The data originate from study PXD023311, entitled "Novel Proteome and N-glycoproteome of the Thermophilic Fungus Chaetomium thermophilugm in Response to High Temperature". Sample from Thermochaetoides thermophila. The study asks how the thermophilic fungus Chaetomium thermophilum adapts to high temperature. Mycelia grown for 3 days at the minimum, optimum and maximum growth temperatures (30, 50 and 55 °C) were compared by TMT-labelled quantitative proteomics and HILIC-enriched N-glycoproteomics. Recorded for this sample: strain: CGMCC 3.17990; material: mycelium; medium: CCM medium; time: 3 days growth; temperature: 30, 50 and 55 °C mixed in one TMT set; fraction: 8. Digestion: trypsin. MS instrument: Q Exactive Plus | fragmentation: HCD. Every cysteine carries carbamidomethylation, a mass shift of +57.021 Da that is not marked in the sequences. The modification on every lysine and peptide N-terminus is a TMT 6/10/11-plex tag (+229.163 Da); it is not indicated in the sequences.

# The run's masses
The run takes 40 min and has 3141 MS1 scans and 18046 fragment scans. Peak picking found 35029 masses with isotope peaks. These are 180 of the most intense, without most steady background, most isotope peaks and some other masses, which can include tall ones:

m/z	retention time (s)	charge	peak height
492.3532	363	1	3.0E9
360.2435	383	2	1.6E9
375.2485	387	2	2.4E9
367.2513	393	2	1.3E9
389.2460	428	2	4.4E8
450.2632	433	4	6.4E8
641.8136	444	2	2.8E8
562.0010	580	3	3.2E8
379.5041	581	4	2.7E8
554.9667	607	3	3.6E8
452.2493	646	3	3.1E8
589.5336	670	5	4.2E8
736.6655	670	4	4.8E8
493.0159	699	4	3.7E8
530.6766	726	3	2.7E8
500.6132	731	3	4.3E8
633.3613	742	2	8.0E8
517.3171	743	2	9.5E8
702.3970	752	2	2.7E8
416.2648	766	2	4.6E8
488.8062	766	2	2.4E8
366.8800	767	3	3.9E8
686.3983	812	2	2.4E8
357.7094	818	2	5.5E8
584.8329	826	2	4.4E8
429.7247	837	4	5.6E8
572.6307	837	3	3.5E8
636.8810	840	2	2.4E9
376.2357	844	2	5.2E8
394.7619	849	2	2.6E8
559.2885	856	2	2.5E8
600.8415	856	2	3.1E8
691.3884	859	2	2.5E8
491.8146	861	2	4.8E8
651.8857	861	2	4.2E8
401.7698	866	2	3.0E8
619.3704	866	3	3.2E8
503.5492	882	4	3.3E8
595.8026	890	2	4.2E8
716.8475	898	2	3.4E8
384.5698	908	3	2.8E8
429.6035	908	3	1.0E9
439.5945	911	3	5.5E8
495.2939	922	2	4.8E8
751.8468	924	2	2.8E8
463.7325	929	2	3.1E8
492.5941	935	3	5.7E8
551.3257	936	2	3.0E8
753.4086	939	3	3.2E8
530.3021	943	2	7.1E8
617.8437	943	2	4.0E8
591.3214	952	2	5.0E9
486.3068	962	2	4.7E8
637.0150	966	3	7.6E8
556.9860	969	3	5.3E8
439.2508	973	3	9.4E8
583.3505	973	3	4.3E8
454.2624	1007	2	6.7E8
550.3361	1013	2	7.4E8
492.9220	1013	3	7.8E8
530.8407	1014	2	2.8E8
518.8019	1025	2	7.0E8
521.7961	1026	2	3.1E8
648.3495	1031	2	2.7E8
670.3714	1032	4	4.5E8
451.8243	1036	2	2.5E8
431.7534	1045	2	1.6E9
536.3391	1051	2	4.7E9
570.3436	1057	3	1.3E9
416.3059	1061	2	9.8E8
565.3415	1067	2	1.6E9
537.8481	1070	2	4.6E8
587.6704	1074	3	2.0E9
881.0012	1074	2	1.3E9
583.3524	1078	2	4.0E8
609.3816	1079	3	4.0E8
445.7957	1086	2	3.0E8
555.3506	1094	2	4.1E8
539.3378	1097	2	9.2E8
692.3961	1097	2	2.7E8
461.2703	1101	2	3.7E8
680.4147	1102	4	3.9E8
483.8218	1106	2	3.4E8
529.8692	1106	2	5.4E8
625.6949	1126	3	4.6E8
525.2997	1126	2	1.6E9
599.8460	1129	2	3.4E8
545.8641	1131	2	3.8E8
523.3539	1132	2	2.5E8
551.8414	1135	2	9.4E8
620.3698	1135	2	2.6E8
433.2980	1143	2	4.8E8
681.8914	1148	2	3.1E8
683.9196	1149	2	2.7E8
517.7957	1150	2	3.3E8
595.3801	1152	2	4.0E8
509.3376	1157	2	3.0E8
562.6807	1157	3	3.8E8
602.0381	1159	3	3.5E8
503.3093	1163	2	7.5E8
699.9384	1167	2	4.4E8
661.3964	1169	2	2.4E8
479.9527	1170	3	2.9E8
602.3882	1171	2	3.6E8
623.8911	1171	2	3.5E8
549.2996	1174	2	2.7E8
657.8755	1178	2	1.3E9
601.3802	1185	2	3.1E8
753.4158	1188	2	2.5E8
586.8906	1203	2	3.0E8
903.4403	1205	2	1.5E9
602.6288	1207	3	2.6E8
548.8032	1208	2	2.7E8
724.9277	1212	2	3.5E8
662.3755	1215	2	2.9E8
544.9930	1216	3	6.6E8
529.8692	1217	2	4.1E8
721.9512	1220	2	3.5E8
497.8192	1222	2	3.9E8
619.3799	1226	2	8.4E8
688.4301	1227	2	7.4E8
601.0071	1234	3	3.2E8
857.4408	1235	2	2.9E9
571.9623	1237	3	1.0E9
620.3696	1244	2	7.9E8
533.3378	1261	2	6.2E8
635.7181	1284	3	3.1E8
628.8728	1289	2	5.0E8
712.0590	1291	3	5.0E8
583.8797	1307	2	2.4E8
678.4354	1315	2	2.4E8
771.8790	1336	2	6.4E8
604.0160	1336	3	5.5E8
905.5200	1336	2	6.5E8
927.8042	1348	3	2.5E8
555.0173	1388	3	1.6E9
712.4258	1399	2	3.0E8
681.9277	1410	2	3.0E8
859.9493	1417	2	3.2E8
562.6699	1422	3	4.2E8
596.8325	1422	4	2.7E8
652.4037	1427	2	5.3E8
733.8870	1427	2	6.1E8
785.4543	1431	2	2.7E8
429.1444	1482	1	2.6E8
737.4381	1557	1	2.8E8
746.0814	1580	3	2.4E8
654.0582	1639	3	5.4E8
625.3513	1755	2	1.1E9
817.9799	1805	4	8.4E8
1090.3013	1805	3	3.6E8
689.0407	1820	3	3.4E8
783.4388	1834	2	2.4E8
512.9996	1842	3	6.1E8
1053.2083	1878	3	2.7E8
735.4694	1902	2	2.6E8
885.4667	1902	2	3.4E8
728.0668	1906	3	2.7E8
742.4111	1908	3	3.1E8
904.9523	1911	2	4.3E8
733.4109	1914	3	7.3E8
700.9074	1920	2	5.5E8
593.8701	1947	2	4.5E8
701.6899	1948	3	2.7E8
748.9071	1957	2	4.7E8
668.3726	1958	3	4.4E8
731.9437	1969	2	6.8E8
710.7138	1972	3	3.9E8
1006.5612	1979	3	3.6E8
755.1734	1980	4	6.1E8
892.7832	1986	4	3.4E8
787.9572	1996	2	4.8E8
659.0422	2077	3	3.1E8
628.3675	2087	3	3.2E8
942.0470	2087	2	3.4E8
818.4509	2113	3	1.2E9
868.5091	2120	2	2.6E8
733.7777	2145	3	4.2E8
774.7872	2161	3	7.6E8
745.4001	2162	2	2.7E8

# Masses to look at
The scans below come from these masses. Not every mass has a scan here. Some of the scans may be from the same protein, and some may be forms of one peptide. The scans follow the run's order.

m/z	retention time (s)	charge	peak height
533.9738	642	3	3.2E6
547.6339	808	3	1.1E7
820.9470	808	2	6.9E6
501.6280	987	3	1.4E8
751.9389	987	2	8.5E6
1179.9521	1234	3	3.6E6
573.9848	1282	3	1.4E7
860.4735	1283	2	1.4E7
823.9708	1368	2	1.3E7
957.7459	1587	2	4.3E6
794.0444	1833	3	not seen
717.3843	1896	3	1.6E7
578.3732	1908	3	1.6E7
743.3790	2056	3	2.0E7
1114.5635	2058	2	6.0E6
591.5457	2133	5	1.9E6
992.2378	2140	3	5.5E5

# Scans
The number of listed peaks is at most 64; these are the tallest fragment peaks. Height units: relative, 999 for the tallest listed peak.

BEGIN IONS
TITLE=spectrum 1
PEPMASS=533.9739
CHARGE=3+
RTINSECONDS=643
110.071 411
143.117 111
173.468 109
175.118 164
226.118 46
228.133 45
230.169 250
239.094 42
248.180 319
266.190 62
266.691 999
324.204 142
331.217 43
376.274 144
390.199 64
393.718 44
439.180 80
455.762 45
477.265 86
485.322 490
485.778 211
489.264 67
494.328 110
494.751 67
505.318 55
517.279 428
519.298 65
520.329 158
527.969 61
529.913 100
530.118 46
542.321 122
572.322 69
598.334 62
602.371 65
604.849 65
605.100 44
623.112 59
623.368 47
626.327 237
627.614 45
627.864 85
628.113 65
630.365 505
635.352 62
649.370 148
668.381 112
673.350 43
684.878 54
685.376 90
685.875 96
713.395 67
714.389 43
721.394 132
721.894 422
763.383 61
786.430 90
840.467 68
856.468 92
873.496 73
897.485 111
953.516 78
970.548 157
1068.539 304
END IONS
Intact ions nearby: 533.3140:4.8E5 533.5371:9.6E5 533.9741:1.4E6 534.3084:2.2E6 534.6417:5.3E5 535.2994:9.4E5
Best hit: TGEIPPEDKR, probability 0.99
Source protein: Cinnamyl-alcohol dehydrogenase-like protein (CTHT_0001570, G0RZ36, Chaetomium thermophilum)
Fragment matches:
m/z 266.691: y2^2+
m/z 630.365: b4
m/z 517.279: b3
m/z 1068.539: b8
m/z 230.169: whole tag
m/z 485.778: y6^2+
m/z 175.118: y1
m/z 970.548: y6
m/z 324.204: y3^2+
m/z 542.321: y7^2+
m/z 856.468: y5-NH3
m/z 477.265: y6-NH3^2+
m/z 439.180: int PPED
m/z 953.516: b7
m/z 873.496: y5
m/z 713.395: b9^2+
m/z 602.371: a4
m/z 635.352: y9^2+
m/z 527.969: p-H2O^3+
m/z 331.217: b1
Probably co-isolated: CVHHPGAPIFHEGSK (4+, m/z 533.54): y1 376.274, b2 489.264, y3 520.329, b3 626.327, y4 649.370, b4 763.383, y5 786.430

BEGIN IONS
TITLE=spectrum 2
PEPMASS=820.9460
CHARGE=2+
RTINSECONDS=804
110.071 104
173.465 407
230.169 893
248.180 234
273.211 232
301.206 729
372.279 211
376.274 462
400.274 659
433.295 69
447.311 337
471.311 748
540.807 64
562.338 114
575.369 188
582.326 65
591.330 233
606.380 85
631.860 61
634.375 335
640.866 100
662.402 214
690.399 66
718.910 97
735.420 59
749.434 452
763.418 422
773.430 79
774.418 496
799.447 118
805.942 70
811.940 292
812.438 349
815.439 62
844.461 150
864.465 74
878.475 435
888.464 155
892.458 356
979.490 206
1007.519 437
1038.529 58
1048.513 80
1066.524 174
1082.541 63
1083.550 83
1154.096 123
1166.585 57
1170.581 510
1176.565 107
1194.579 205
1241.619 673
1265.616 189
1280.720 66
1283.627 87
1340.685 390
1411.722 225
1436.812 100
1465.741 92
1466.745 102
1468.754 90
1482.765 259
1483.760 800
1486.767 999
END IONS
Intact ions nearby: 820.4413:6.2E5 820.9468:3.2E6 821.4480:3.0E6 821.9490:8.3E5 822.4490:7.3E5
Best hit: AVAYEESSQAK, probability 0.99
Source protein: COP9 signalosome complex subunit 6 (CTHT_0037820, G0S874, Chaetomium thermophilum)
Fragment matches:
m/z 230.169: whole tag
m/z 471.311: b3
m/z 301.206: b1
m/z 1241.619: y9
m/z 400.274: b2
m/z 1170.581: y8
m/z 376.274: y1
m/z 749.434: y5
m/z 1007.519: y7
m/z 878.475: y6
m/z 763.418: b5
m/z 1340.685: y10
m/z 892.458: b6
m/z 812.438: p-NH3^2+
m/z 447.311: y2
m/z 634.375: b4
m/z 811.940: p-H2O^2+
m/z 273.211: a1
m/z 662.402: y4
m/z 372.279: a2
m/z 979.490: b7
m/z 1194.579: b9
m/z 1265.616: b10
m/z 575.369: y3
m/z 1066.524: b8
m/z 1176.565: b9-H2O
m/z 606.380: a4
m/z 1048.513: b8-H2O
m/z 864.465: a6
m/z 735.420: a5
m/z 1038.529: a8
m/z 1166.585: a9

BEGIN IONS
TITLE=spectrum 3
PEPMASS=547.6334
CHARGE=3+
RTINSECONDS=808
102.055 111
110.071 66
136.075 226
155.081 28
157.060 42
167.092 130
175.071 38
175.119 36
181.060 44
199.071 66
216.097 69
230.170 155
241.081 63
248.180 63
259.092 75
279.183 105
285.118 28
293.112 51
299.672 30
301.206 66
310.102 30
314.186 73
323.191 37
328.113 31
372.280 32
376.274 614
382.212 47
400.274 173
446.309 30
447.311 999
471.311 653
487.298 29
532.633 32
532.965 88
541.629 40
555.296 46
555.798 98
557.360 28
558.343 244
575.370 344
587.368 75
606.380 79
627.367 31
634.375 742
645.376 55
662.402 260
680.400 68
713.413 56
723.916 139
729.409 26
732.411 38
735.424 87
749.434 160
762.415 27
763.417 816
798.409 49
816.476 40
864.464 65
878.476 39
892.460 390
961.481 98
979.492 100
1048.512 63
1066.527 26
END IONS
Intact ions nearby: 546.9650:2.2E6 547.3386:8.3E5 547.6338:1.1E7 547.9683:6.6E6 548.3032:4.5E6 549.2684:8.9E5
Same neutral mass as scan 2, in a different charge state and at about the same time. Recurring here: that scan's b7, b8, y1, y2, y3, y4, y5 and y6.
Best hit: AVAYEESSQAK, probability 0.99
Source protein: COP9 signalosome complex subunit 6 (CTHT_0037820, G0S874, Chaetomium thermophilum)
Fragment matches:
m/z 447.311: y2
m/z 763.417: b5
m/z 634.375: b4
m/z 471.311: b3
m/z 376.274: y1
m/z 892.460: b6
m/z 575.370: y3
m/z 662.402: y4
m/z 558.343: y3-NH3
m/z 136.075: immonium Y
m/z 400.274: b2
m/z 749.434: y5
m/z 230.170: whole tag
m/z 102.055: immonium E
m/z 979.492: b7
m/z 961.481: b7-H2O
m/z 735.424: a5
m/z 606.380: a4
m/z 259.092: int EE
m/z 216.097: int SQ
m/z 301.206: b1
m/z 864.464: a6
m/z 1048.512: b8-H2O
m/z 241.081: int EE-H2O
m/z 645.376: y4-NH3
m/z 293.112: int YE
m/z 157.060: int SS-H2O
m/z 541.629: p-H2O^3+
m/z 878.476: y6
m/z 175.071: int SS
m/z 732.411: y5-NH3
m/z 323.191: y4-NH3^2+
m/z 372.280: a2
m/z 557.360: y3-H2O
m/z 1066.527: b8

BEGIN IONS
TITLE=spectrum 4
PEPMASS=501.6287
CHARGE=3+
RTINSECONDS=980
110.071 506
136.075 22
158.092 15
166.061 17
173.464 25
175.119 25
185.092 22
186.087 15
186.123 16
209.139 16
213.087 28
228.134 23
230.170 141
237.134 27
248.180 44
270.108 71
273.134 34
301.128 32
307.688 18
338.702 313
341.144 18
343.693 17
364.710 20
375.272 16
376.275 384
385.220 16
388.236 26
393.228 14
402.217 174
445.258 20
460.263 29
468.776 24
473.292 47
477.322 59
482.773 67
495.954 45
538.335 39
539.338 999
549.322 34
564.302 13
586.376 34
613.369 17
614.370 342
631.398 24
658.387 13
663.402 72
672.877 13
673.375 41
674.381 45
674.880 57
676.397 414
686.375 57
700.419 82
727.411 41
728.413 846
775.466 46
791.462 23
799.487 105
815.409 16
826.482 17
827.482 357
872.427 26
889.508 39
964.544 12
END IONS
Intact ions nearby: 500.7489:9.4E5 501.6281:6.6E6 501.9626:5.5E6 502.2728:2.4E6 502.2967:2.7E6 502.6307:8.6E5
Best hit: GDVINVHYK, probability 0.99
Source protein: peptidylprolyl isomerase (CTHT_0048110, G0SAX2, Chaetomium thermophilum)
Fragment matches:
m/z 539.338: y2
m/z 728.413: b5
m/z 110.071: immonium H
m/z 676.397: y3
m/z 376.275: y1
m/z 827.482: b6
m/z 614.370: b4
m/z 338.702: y3^2+
m/z 402.217: b2
m/z 230.170: whole tag
m/z 799.487: a6
m/z 700.419: a5
m/z 482.773: b7^2+
m/z 473.292: a3
m/z 775.466: y4
m/z 495.954: p-NH3^3+
m/z 889.508: y5
m/z 273.134: int HY-CO
m/z 586.376: a4
m/z 301.128: int HY
m/z 237.134: int VH
m/z 388.236: y4^2+
m/z 228.134: int IN
m/z 136.075: immonium Y
m/z 445.258: y5^2+
m/z 209.139: int VH-CO
m/z 564.302: b8^2+
m/z 658.387: y3-H2O
m/z 964.544: b7

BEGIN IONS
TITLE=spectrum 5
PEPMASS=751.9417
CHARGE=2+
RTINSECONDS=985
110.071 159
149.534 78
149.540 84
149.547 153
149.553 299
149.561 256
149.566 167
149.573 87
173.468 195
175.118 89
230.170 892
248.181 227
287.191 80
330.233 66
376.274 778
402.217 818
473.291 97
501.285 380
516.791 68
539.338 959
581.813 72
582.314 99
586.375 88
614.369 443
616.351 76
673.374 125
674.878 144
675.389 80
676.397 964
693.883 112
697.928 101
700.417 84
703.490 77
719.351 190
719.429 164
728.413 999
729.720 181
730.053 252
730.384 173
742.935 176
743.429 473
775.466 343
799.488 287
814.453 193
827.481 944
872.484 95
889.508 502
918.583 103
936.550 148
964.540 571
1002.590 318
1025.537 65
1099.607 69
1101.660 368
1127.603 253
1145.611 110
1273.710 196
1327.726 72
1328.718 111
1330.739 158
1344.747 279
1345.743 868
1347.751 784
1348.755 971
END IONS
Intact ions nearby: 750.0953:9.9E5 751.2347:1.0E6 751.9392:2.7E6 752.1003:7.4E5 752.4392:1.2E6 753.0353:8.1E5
The same neutral mass as scan 4, in a different charge state and at about the same time. Recurring here: scan 4's b5, b6, b7, y1, y2, y3, y4 and y5.
Best hit: GDVINVHYK, probability 0.99
Source protein: peptidylprolyl isomerase (CTHT_0048110, G0SAX2, Chaetomium thermophilum)
Fragment matches:
m/z 728.413: b5
m/z 676.397: y3
m/z 539.338: y2
m/z 827.481: b6
m/z 230.170: whole tag
m/z 402.217: b2
m/z 376.274: y1
m/z 964.540: b7
m/z 889.508: y5
m/z 743.429: p-NH3^2+
m/z 614.369: b4
m/z 501.285: b3
m/z 1101.660: y7
m/z 775.466: y4
m/z 1002.590: y6
m/z 799.488: a6
m/z 1127.603: b8
m/z 742.935: p-H2O^2+
m/z 110.071: immonium H
m/z 936.550: a7
m/z 473.291: a3
m/z 872.484: y5-NH3
m/z 586.375: a4
m/z 700.417: a5
m/z 287.191: b1
m/z 1099.607: a8
Probably co-isolated: VEGTPTPVTSHNTTIIK (3+, m/z 751.76): b4 616.351, y4 703.490, b6 814.453, y6 918.583

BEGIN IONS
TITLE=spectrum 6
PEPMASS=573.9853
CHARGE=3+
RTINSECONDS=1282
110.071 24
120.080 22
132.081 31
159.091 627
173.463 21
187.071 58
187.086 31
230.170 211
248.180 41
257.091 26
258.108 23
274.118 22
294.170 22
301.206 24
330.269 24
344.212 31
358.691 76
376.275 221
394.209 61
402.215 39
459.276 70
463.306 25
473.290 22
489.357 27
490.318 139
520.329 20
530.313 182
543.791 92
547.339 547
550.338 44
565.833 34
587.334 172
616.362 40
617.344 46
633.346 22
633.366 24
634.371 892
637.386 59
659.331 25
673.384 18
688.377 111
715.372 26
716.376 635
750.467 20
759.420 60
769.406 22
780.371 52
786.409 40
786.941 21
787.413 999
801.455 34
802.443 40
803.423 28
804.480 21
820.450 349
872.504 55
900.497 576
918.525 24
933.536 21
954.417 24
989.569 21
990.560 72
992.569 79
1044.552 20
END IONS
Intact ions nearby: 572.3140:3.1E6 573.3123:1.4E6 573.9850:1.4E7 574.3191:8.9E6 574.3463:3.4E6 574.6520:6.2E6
Best hit: ASAAGEALWSGNK, probability 0.99
Source protein: Beta-hexosaminidase (CTHT_0057690, G0SCL8, Chaetomium thermophilum)
Fragment matches:
m/z 787.413: b7
m/z 634.371: y4
m/z 716.376: b6
m/z 159.091: immonium W
m/z 900.497: b8
m/z 547.339: y3
m/z 820.450: y5
m/z 376.275: y1
m/z 230.170: whole tag
m/z 530.313: b4
m/z 587.334: b5
m/z 490.318: y2
m/z 688.377: a6
m/z 459.276: b3
m/z 759.420: a7
m/z 187.071: int GE
m/z 872.504: a8
m/z 617.344: y4-NH3
m/z 616.362: y4-H2O
m/z 802.443: y5-H2O
m/z 402.215: y5-NH3^2+
m/z 803.423: y5-NH3
m/z 301.206: b1
m/z 258.108: int AGE
m/z 274.118: int WS
m/z 473.290: y2-NH3
m/z 769.406: b7-H2O
m/z 933.536: y6

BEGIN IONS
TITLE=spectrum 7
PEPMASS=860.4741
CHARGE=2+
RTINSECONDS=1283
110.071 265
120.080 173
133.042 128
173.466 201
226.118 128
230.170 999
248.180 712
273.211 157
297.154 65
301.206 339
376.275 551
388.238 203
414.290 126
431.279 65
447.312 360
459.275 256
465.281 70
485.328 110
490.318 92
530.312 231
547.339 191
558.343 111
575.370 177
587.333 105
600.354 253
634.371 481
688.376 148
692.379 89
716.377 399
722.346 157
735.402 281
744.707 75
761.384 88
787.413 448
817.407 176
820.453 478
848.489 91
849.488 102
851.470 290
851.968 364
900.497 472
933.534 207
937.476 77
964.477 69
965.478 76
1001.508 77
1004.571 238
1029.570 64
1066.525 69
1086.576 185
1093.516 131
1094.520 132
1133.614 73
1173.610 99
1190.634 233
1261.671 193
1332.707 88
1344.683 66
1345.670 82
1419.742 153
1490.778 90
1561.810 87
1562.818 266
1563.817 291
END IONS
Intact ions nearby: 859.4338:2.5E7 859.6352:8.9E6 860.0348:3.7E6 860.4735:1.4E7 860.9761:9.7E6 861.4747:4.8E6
The same neutral mass as scan 6, at another charge and at about the same time. The peaks in common include scan 6's b7, b8, y1, y2, y3, y4, y5 and y6.
Best hit: ASAAGEALWSGNK, probability 0.99
Source protein: Beta-hexosaminidase (CTHT_0057690, G0SCL8, Chaetomium thermophilum)
Fragment matches:
m/z 230.170: whole tag
m/z 376.275: y1
m/z 634.371: y4
m/z 820.453: y5
m/z 900.497: b8
m/z 787.413: b7
m/z 716.377: b6
m/z 851.968: p-NH3^2+
m/z 301.206: b1
m/z 851.470: p-H2O^2+
m/z 459.275: b3
m/z 1004.571: y7
m/z 1190.634: y9
m/z 530.312: b4
m/z 933.534: y6
m/z 388.238: b2
m/z 1261.671: y10
m/z 547.339: y3
m/z 1086.576: b9
m/z 273.211: a1
m/z 1419.742: y12
m/z 688.376: a6
m/z 587.333: b5
m/z 1173.610: b10
m/z 490.318: y2
m/z 1332.707: y11
m/z 1133.614: y8
m/z 1344.683: b12
m/z 431.279: a3

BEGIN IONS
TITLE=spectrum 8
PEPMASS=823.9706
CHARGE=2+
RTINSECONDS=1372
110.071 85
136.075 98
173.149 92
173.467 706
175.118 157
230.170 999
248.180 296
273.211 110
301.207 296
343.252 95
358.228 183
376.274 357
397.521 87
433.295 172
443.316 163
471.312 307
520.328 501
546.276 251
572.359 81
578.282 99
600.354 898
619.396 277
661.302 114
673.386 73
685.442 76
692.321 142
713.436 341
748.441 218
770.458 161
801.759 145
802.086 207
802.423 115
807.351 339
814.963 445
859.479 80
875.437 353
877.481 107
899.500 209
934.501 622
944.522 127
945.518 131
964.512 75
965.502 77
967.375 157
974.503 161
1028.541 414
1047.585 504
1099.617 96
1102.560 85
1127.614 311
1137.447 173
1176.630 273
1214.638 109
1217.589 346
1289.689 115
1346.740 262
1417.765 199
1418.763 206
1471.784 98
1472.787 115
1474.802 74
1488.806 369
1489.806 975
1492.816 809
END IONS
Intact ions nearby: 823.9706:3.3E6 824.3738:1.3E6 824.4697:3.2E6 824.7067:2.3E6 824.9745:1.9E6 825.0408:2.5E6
Best hit: AGLELGEEVSGK, probability 0.99
Source protein: Cinnamyl-alcohol dehydrogenase-like protein (CTHT_0001570, G0RZ36, Chaetomium thermophilum)
Fragment matches:
m/z 230.170: whole tag
m/z 600.354: b4
m/z 934.501: y7
m/z 1047.585: y8
m/z 520.328: y3
m/z 814.963: p-H2O^2+
m/z 1028.541: b8
m/z 376.274: y1
m/z 713.436: b5
m/z 1127.614: b9
m/z 471.312: b3
m/z 301.207: b1
m/z 619.396: y4
m/z 1176.630: y9
m/z 1346.740: y11
m/z 748.441: y5
m/z 899.500: b7
m/z 358.228: b2
m/z 433.295: y2
m/z 443.316: a3
m/z 770.458: b6
m/z 273.211: a1
m/z 1214.638: b10
m/z 877.481: y6
m/z 1099.617: a9
m/z 572.359: a4
m/z 685.442: a5

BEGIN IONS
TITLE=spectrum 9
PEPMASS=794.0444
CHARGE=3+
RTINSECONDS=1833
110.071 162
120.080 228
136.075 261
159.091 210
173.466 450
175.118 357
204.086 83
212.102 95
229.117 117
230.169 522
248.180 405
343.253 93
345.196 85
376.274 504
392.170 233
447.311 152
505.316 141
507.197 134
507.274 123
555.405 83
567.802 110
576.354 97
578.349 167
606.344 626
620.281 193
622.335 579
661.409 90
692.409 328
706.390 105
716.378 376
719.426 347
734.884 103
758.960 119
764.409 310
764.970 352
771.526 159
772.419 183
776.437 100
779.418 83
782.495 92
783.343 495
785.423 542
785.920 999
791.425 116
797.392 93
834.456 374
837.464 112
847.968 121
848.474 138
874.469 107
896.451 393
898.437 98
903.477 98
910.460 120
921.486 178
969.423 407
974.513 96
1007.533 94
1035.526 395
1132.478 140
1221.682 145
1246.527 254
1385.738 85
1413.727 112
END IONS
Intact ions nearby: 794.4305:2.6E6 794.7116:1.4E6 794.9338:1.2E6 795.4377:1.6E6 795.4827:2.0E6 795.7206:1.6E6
Best hit: GYGVIDSNVNYWYLDCGR, probability 0.99
Source protein: Beta-hexosaminidase (CTHT_0057690, G0SCL8, Chaetomium thermophilum)
Fragment matches:
m/z 606.344: b4
m/z 230.169: whole tag
m/z 783.343: y6
m/z 969.423: y7
m/z 1035.526: b8
m/z 834.456: b6
m/z 175.118: y1
m/z 719.426: b5
m/z 136.075: immonium Y
m/z 1246.527: y9
m/z 392.170: y3
m/z 159.091: immonium W
m/z 620.281: y5
m/z 921.486: b7
m/z 578.349: a4
m/z 1132.478: y8
m/z 507.197: y4
m/z 507.274: b3
m/z 903.477: b7-H2O
m/z 1007.533: a8

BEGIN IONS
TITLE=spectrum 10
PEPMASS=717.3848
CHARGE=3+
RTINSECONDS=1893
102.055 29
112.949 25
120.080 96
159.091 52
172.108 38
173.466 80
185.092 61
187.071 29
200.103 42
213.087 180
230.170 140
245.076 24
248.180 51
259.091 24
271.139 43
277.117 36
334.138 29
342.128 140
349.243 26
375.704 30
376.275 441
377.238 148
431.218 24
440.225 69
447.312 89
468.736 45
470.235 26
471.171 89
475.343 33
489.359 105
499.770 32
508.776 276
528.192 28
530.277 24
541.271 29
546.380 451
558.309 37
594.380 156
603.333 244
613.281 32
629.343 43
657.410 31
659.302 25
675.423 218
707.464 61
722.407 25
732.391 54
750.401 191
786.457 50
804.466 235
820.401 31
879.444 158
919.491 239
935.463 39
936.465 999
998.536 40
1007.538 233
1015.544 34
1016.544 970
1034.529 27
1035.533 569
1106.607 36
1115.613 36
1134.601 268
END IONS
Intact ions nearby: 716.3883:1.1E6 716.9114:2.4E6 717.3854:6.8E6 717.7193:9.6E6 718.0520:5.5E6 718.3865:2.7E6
Best hit: FPEFEGVVPDEEGLK, probability 0.99
Source protein: Cinnamyl-alcohol dehydrogenase-like protein (CTHT_0001570, G0RZ36, Chaetomium thermophilum)
Fragment matches:
m/z 936.465: b6
m/z 1016.544: y7
m/z 1035.533: b7
m/z 546.380: y3
m/z 376.275: y1
m/z 508.776: y7^2+
m/z 1134.601: b8
m/z 603.333: b3
m/z 919.491: y6
m/z 804.466: y5
m/z 1007.538: a7
m/z 675.423: y4
m/z 750.401: b4
m/z 213.087: int PD
m/z 879.444: b5
m/z 377.238: b1
m/z 342.128: int PDE
m/z 230.170: whole tag
m/z 489.359: y2
m/z 120.080: immonium F
m/z 471.171: int PDEE
m/z 185.092: int PD-CO
m/z 732.391: b4-H2O
m/z 786.457: y5-H2O
m/z 998.536: y7-H2O
m/z 558.309: y8^2+
m/z 277.117: int EF
m/z 1106.607: a8
m/z 1115.613: y8
m/z 499.770: y7-H2O^2+
m/z 657.410: y4-H2O
m/z 334.138: int FEG
m/z 102.055: immonium E
m/z 187.071: int EG
m/z 528.192: int PDEEG
m/z 349.243: a1
m/z 722.407: a4
m/z 659.302: int PEFEGV
m/z 245.076: int DE
m/z 259.091: int EE

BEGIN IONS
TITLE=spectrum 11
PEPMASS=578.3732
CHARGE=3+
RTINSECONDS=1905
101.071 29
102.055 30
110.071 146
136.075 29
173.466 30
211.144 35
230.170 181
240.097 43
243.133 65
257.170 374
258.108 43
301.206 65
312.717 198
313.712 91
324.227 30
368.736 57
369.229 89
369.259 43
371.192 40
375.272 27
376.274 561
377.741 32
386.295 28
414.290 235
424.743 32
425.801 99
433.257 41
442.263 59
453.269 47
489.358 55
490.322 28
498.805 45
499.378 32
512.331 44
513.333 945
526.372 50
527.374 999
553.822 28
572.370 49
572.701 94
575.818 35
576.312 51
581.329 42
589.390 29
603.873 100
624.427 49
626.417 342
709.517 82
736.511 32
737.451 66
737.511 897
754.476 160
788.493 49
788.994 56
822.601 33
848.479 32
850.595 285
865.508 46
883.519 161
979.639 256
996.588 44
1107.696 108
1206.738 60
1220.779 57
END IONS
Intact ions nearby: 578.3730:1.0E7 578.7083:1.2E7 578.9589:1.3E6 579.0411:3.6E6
Best hit: AIIPLLEQLHK, probability 0.99
Source protein: Uncharacterized protein (CTHT_0056830, G0SCD5, Chaetomium thermophilum)
Fragment matches:
m/z 527.374: b3
m/z 513.333: y2
m/z 737.511: b5
m/z 376.274: y1
m/z 257.170: y2^2+
m/z 626.417: y3
m/z 850.595: b6
m/z 979.639: b7
m/z 414.290: b2
m/z 230.170: whole tag
m/z 883.519: y5
m/z 754.476: y4
m/z 110.071: immonium H
m/z 1107.696: b8
m/z 603.873: y8^2+
m/z 572.701: p-NH3^3+
m/z 313.712: y3^2+
m/z 369.229: y4-NH3^2+
m/z 709.517: a5
m/z 737.451: y4-NH3
m/z 243.133: int LE
m/z 301.206: b1
m/z 1206.738: y8
m/z 442.263: y5^2+
m/z 1220.779: b9
m/z 572.370: p-H2O^3+
m/z 624.427: b4
m/z 453.269: int PLLE
m/z 865.508: y5-H2O
m/z 498.805: y6^2+
m/z 240.097: int EQ-H2O
m/z 258.108: int EQ
m/z 581.329: int PLLEQ
m/z 433.257: y5-H2O^2+
m/z 371.192: int LEQ
m/z 211.144: int IP
m/z 822.601: a6
m/z 377.741: y4^2+
m/z 499.378: a3
m/z 324.227: int IIP
m/z 102.055: immonium E
m/z 101.071: immonium Q
m/z 386.295: a2

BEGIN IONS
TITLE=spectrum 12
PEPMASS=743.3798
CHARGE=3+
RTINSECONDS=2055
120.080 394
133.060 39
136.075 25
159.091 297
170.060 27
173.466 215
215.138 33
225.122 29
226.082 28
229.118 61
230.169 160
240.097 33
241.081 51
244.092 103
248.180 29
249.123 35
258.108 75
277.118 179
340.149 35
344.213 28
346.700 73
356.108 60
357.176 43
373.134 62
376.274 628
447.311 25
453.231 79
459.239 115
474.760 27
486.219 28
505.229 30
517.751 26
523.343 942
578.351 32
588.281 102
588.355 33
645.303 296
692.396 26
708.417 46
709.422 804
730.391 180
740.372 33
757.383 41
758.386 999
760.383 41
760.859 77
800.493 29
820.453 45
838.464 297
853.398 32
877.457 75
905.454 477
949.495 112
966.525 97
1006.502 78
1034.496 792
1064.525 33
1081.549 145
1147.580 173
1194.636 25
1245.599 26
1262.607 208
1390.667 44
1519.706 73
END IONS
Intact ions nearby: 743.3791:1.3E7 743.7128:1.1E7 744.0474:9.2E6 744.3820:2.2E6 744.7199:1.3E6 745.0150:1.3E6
Best hit: NDEGLFELDQEWFK, probability 0.99
Source protein: COP9 signalosome complex subunit 6 (CTHT_0037820, G0S874, Chaetomium thermophilum)
Fragment matches:
m/z 758.386: b5
m/z 523.343: y2
m/z 709.422: y3
m/z 1034.496: b7
m/z 376.274: y1
m/z 905.454: b6
m/z 120.080: immonium F
m/z 159.091: immonium W
m/z 838.464: y4
m/z 645.303: b4
m/z 1262.607: b9
m/z 730.391: a5
m/z 277.118: int FE
m/z 1147.580: b8
m/z 230.169: whole tag
m/z 1081.549: y6
m/z 459.239: b2
m/z 949.495: y5-NH3
m/z 244.092: int DQ
m/z 588.281: b3
m/z 966.525: y5
m/z 1006.502: a7
m/z 258.108: int QE
m/z 877.457: a6
m/z 346.700: y3-NH3^2+
m/z 1519.706: b11
m/z 373.134: int DQE
m/z 229.118: int LD
m/z 820.453: y4-H2O
m/z 1390.667: b10
m/z 357.176: int LDQ
m/z 249.123: int FE-CO
m/z 1064.525: y6-NH3
m/z 740.372: b5-H2O
m/z 240.097: int QE-H2O
m/z 505.229: int FELD
m/z 344.213: b1
m/z 486.219: int ELDQ
m/z 474.760: y5-H2O^2+
m/z 692.396: y3-NH3
m/z 1194.636: y7

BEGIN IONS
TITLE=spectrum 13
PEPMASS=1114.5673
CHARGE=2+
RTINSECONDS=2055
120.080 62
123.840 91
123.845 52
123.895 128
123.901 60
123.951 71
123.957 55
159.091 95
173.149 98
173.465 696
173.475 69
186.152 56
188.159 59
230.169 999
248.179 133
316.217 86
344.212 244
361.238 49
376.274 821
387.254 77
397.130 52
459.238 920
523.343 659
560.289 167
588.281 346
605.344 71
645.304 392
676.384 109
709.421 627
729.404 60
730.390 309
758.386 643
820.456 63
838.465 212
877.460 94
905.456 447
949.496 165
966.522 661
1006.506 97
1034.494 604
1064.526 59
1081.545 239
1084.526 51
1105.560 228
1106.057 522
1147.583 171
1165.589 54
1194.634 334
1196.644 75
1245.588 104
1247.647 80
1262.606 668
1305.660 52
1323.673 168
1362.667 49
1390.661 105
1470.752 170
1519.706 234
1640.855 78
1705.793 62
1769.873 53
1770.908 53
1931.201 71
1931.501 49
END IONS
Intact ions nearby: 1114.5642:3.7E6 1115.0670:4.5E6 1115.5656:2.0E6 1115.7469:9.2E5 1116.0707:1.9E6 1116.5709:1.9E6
The same neutral mass as scan 12, at another charge and at about the same time. Recurring here: scan 12's b11, y1, y2, y3, y4, y5, y6 and y7.
Best hit: NDEGLFELDQEWFK, probability 0.99
Source protein: COP9 signalosome complex subunit 6 (CTHT_0037820, G0S874, Chaetomium thermophilum)
Fragment matches:
m/z 230.169: whole tag
m/z 459.238: b2
m/z 376.274: y1
m/z 1262.606: b9
m/z 966.522: y5
m/z 523.343: y2
m/z 758.386: b5
m/z 709.421: y3
m/z 1034.494: b7
m/z 1106.057: p-NH3^2+
m/z 905.456: b6
m/z 645.304: b4
m/z 588.281: b3
m/z 1194.634: y7
m/z 730.390: a5
m/z 344.212: b1
m/z 1081.545: y6
m/z 1519.706: b11
m/z 1105.560: p-H2O^2+
m/z 838.465: y4
m/z 1147.583: b8
m/z 1470.752: y9
m/z 1323.673: y8
m/z 560.289: a3
m/z 949.496: y5-NH3
m/z 1390.661: b10
m/z 1245.588: b9-NH3
m/z 1006.506: a7
m/z 159.091: immonium W
m/z 877.460: a6
m/z 316.217: a1
m/z 1640.855: y11
m/z 820.456: y4-H2O
m/z 120.080: immonium F
m/z 1705.793: b12
m/z 1064.526: y6-NH3
m/z 1769.873: y12
m/z 1305.660: y8-H2O
m/z 1362.667: a10

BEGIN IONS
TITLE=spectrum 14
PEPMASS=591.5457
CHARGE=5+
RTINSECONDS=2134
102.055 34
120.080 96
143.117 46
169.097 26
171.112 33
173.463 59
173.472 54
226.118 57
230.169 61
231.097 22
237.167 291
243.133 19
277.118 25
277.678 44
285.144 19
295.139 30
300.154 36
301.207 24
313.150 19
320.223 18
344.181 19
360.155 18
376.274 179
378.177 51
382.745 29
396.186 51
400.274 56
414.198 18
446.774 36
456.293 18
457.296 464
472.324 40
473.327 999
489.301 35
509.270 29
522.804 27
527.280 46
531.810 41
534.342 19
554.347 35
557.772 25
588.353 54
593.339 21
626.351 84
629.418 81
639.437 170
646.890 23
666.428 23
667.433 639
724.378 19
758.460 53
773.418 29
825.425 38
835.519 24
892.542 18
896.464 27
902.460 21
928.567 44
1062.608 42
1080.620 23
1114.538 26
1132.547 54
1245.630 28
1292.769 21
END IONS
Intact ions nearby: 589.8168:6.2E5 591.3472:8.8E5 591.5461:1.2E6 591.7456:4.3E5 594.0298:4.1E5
Best hit: AVGPIPAGSTLVFETELIGIEGVPK via the M+1 peak, probability 0.99
Source protein: peptidylprolyl isomerase (CTHT_0048110, G0SAX2, Chaetomium thermophilum)
Fragment matches:
m/z 473.327: y2
m/z 667.433: b5
m/z 457.296: b3
m/z 237.167: y2^2+
m/z 376.274: y1
m/z 639.437: a5
m/z 120.080: immonium F
m/z 629.418: y4
m/z 230.169: whole tag
m/z 226.118: int PAG
m/z 400.274: b2
m/z 758.460: y5
m/z 143.117: int IG-CO
m/z 527.280: int PAGSTL
m/z 928.567: y7
m/z 1062.608: b10-H2O
m/z 300.154: int GIE
m/z 554.347: b4
m/z 102.055: immonium E
m/z 171.112: int IG
m/z 169.097: int PA
m/z 277.118: int FE
m/z 835.519: b7
m/z 301.207: b1
m/z 1080.620: b10
m/z 231.097: int ET
m/z 1292.769: b12
m/z 243.133: int EL
m/z 313.150: int PAGS
m/z 344.181: int TEL
m/z 892.542: b8
m/z 414.198: int PAGST

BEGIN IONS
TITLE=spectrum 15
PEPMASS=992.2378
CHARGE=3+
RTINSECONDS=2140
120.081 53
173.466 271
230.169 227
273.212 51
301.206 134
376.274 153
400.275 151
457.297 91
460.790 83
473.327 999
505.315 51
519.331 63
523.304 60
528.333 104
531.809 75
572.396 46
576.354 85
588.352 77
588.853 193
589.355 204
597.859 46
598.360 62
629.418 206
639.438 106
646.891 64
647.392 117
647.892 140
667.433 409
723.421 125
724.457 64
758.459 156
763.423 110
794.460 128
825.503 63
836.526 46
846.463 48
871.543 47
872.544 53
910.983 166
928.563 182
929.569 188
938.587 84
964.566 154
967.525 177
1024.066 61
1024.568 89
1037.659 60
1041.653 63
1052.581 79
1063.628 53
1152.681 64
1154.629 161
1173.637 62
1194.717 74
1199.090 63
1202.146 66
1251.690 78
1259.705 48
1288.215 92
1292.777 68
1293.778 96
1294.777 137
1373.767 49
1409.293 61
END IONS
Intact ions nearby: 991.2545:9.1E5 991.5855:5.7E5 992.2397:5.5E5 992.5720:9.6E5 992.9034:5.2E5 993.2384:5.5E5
Best hit: AVGPIPAGSTLVFETELIGIEGVPK, carrying a sodium ion in place of a proton (+21.982 Da) at an undetermined site, probability 0.90
Source protein: peptidylprolyl isomerase (CTHT_0048110, G0SAX2, Chaetomium thermophilum)
Fragment matches:
m/z 473.327: y2
m/z 667.433: b5
m/z 230.169: whole tag
m/z 629.418: y4
m/z 929.569: y7 isotope
m/z 928.563: y7
m/z 1154.629: y20^2+
m/z 758.459: y5
m/z 376.274: y1
m/z 400.275: b2
m/z 1294.777: b12 2nd isotope
m/z 301.206: b1
m/z 639.438: a5
m/z 1293.778: b12 isotope
m/z 1288.215: y23^2+
m/z 457.297: b3
m/z 1292.777: b12
m/z 1041.653: y8
m/z 120.081: immonium F
m/z 273.212: a1
m/z 1259.705: y22^2+
m/z 871.543: y6
m/z 572.396: y3

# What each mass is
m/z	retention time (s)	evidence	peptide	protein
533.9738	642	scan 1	TGEIPPEDKR	Cinnamyl-alcohol dehydrogenase-like protein (G0RZ36)
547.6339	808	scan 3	AVAYEESSQAK	COP9 signalosome complex subunit 6 (G0S874)
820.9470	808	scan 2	AVAYEESSQAK	COP9 signalosome complex subunit 6 (G0S874)
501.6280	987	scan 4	GDVINVHYK	peptidylprolyl isomerase (G0SAX2)
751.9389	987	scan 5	GDVINVHYK	peptidylprolyl isomerase (G0SAX2)
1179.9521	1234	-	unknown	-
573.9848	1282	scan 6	ASAAGEALWSGNK	Beta-hexosaminidase (G0SCL8)
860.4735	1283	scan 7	ASAAGEALWSGNK	Beta-hexosaminidase (G0SCL8)
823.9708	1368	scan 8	AGLELGEEVSGK	Cinnamyl-alcohol dehydrogenase-like protein (G0RZ36)
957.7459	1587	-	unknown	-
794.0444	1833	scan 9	GYGVIDSNVNYWYLDCGR	Beta-hexosaminidase (G0SCL8)
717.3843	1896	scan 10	FPEFEGVVPDEEGLK	Cinnamyl-alcohol dehydrogenase-like protein (G0RZ36)
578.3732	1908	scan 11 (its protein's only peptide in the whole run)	AIIPLLEQLHK	Uncharacterized protein (G0SCD5) (rests on one peptide)
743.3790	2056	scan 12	NDEGLFELDQEWFK	COP9 signalosome complex subunit 6 (G0S874)
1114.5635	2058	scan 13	NDEGLFELDQEWFK	COP9 signalosome complex subunit 6 (G0S874)
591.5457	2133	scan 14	AVGPIPAGSTLVFETELIGIEGVPK via the M+1 peak	peptidylprolyl isomerase (G0SAX2)
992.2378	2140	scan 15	AVGPIPAGSTLVFETELIGIEGVPK + a sodium ion in place of a proton (+21.982 Da) (site open)	peptidylprolyl isomerase (G0SAX2)

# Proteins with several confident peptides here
- Scans 1, 8 and 10: 3 peptides of Cinnamyl-alcohol dehydrogenase-like protein (CTHT_0001570, G0RZ36, Chaetomium thermophilum). These scans cover residues 259-270 and 292-316 of its 349 residues.
- Scans 2, 3, 12 and 13: 2 peptides of COP9 signalosome complex subunit 6 (CTHT_0037820, G0S874, Chaetomium thermophilum). These scans cover residues 74-87 and 245-255 of its 475 residues.
- Scans 4, 5, 14 and 15: 2 peptides of peptidylprolyl isomerase (CTHT_0048110, G0SAX2, Chaetomium thermophilum). These scans cover residues 41-49 and 109-133 of its 144 residues.
- Scans 6, 7 and 9: 2 peptides of Beta-hexosaminidase (CTHT_0057690, G0SCL8, Chaetomium thermophilum). These scans cover residues 429-446 and 518-530 of its 582 residues.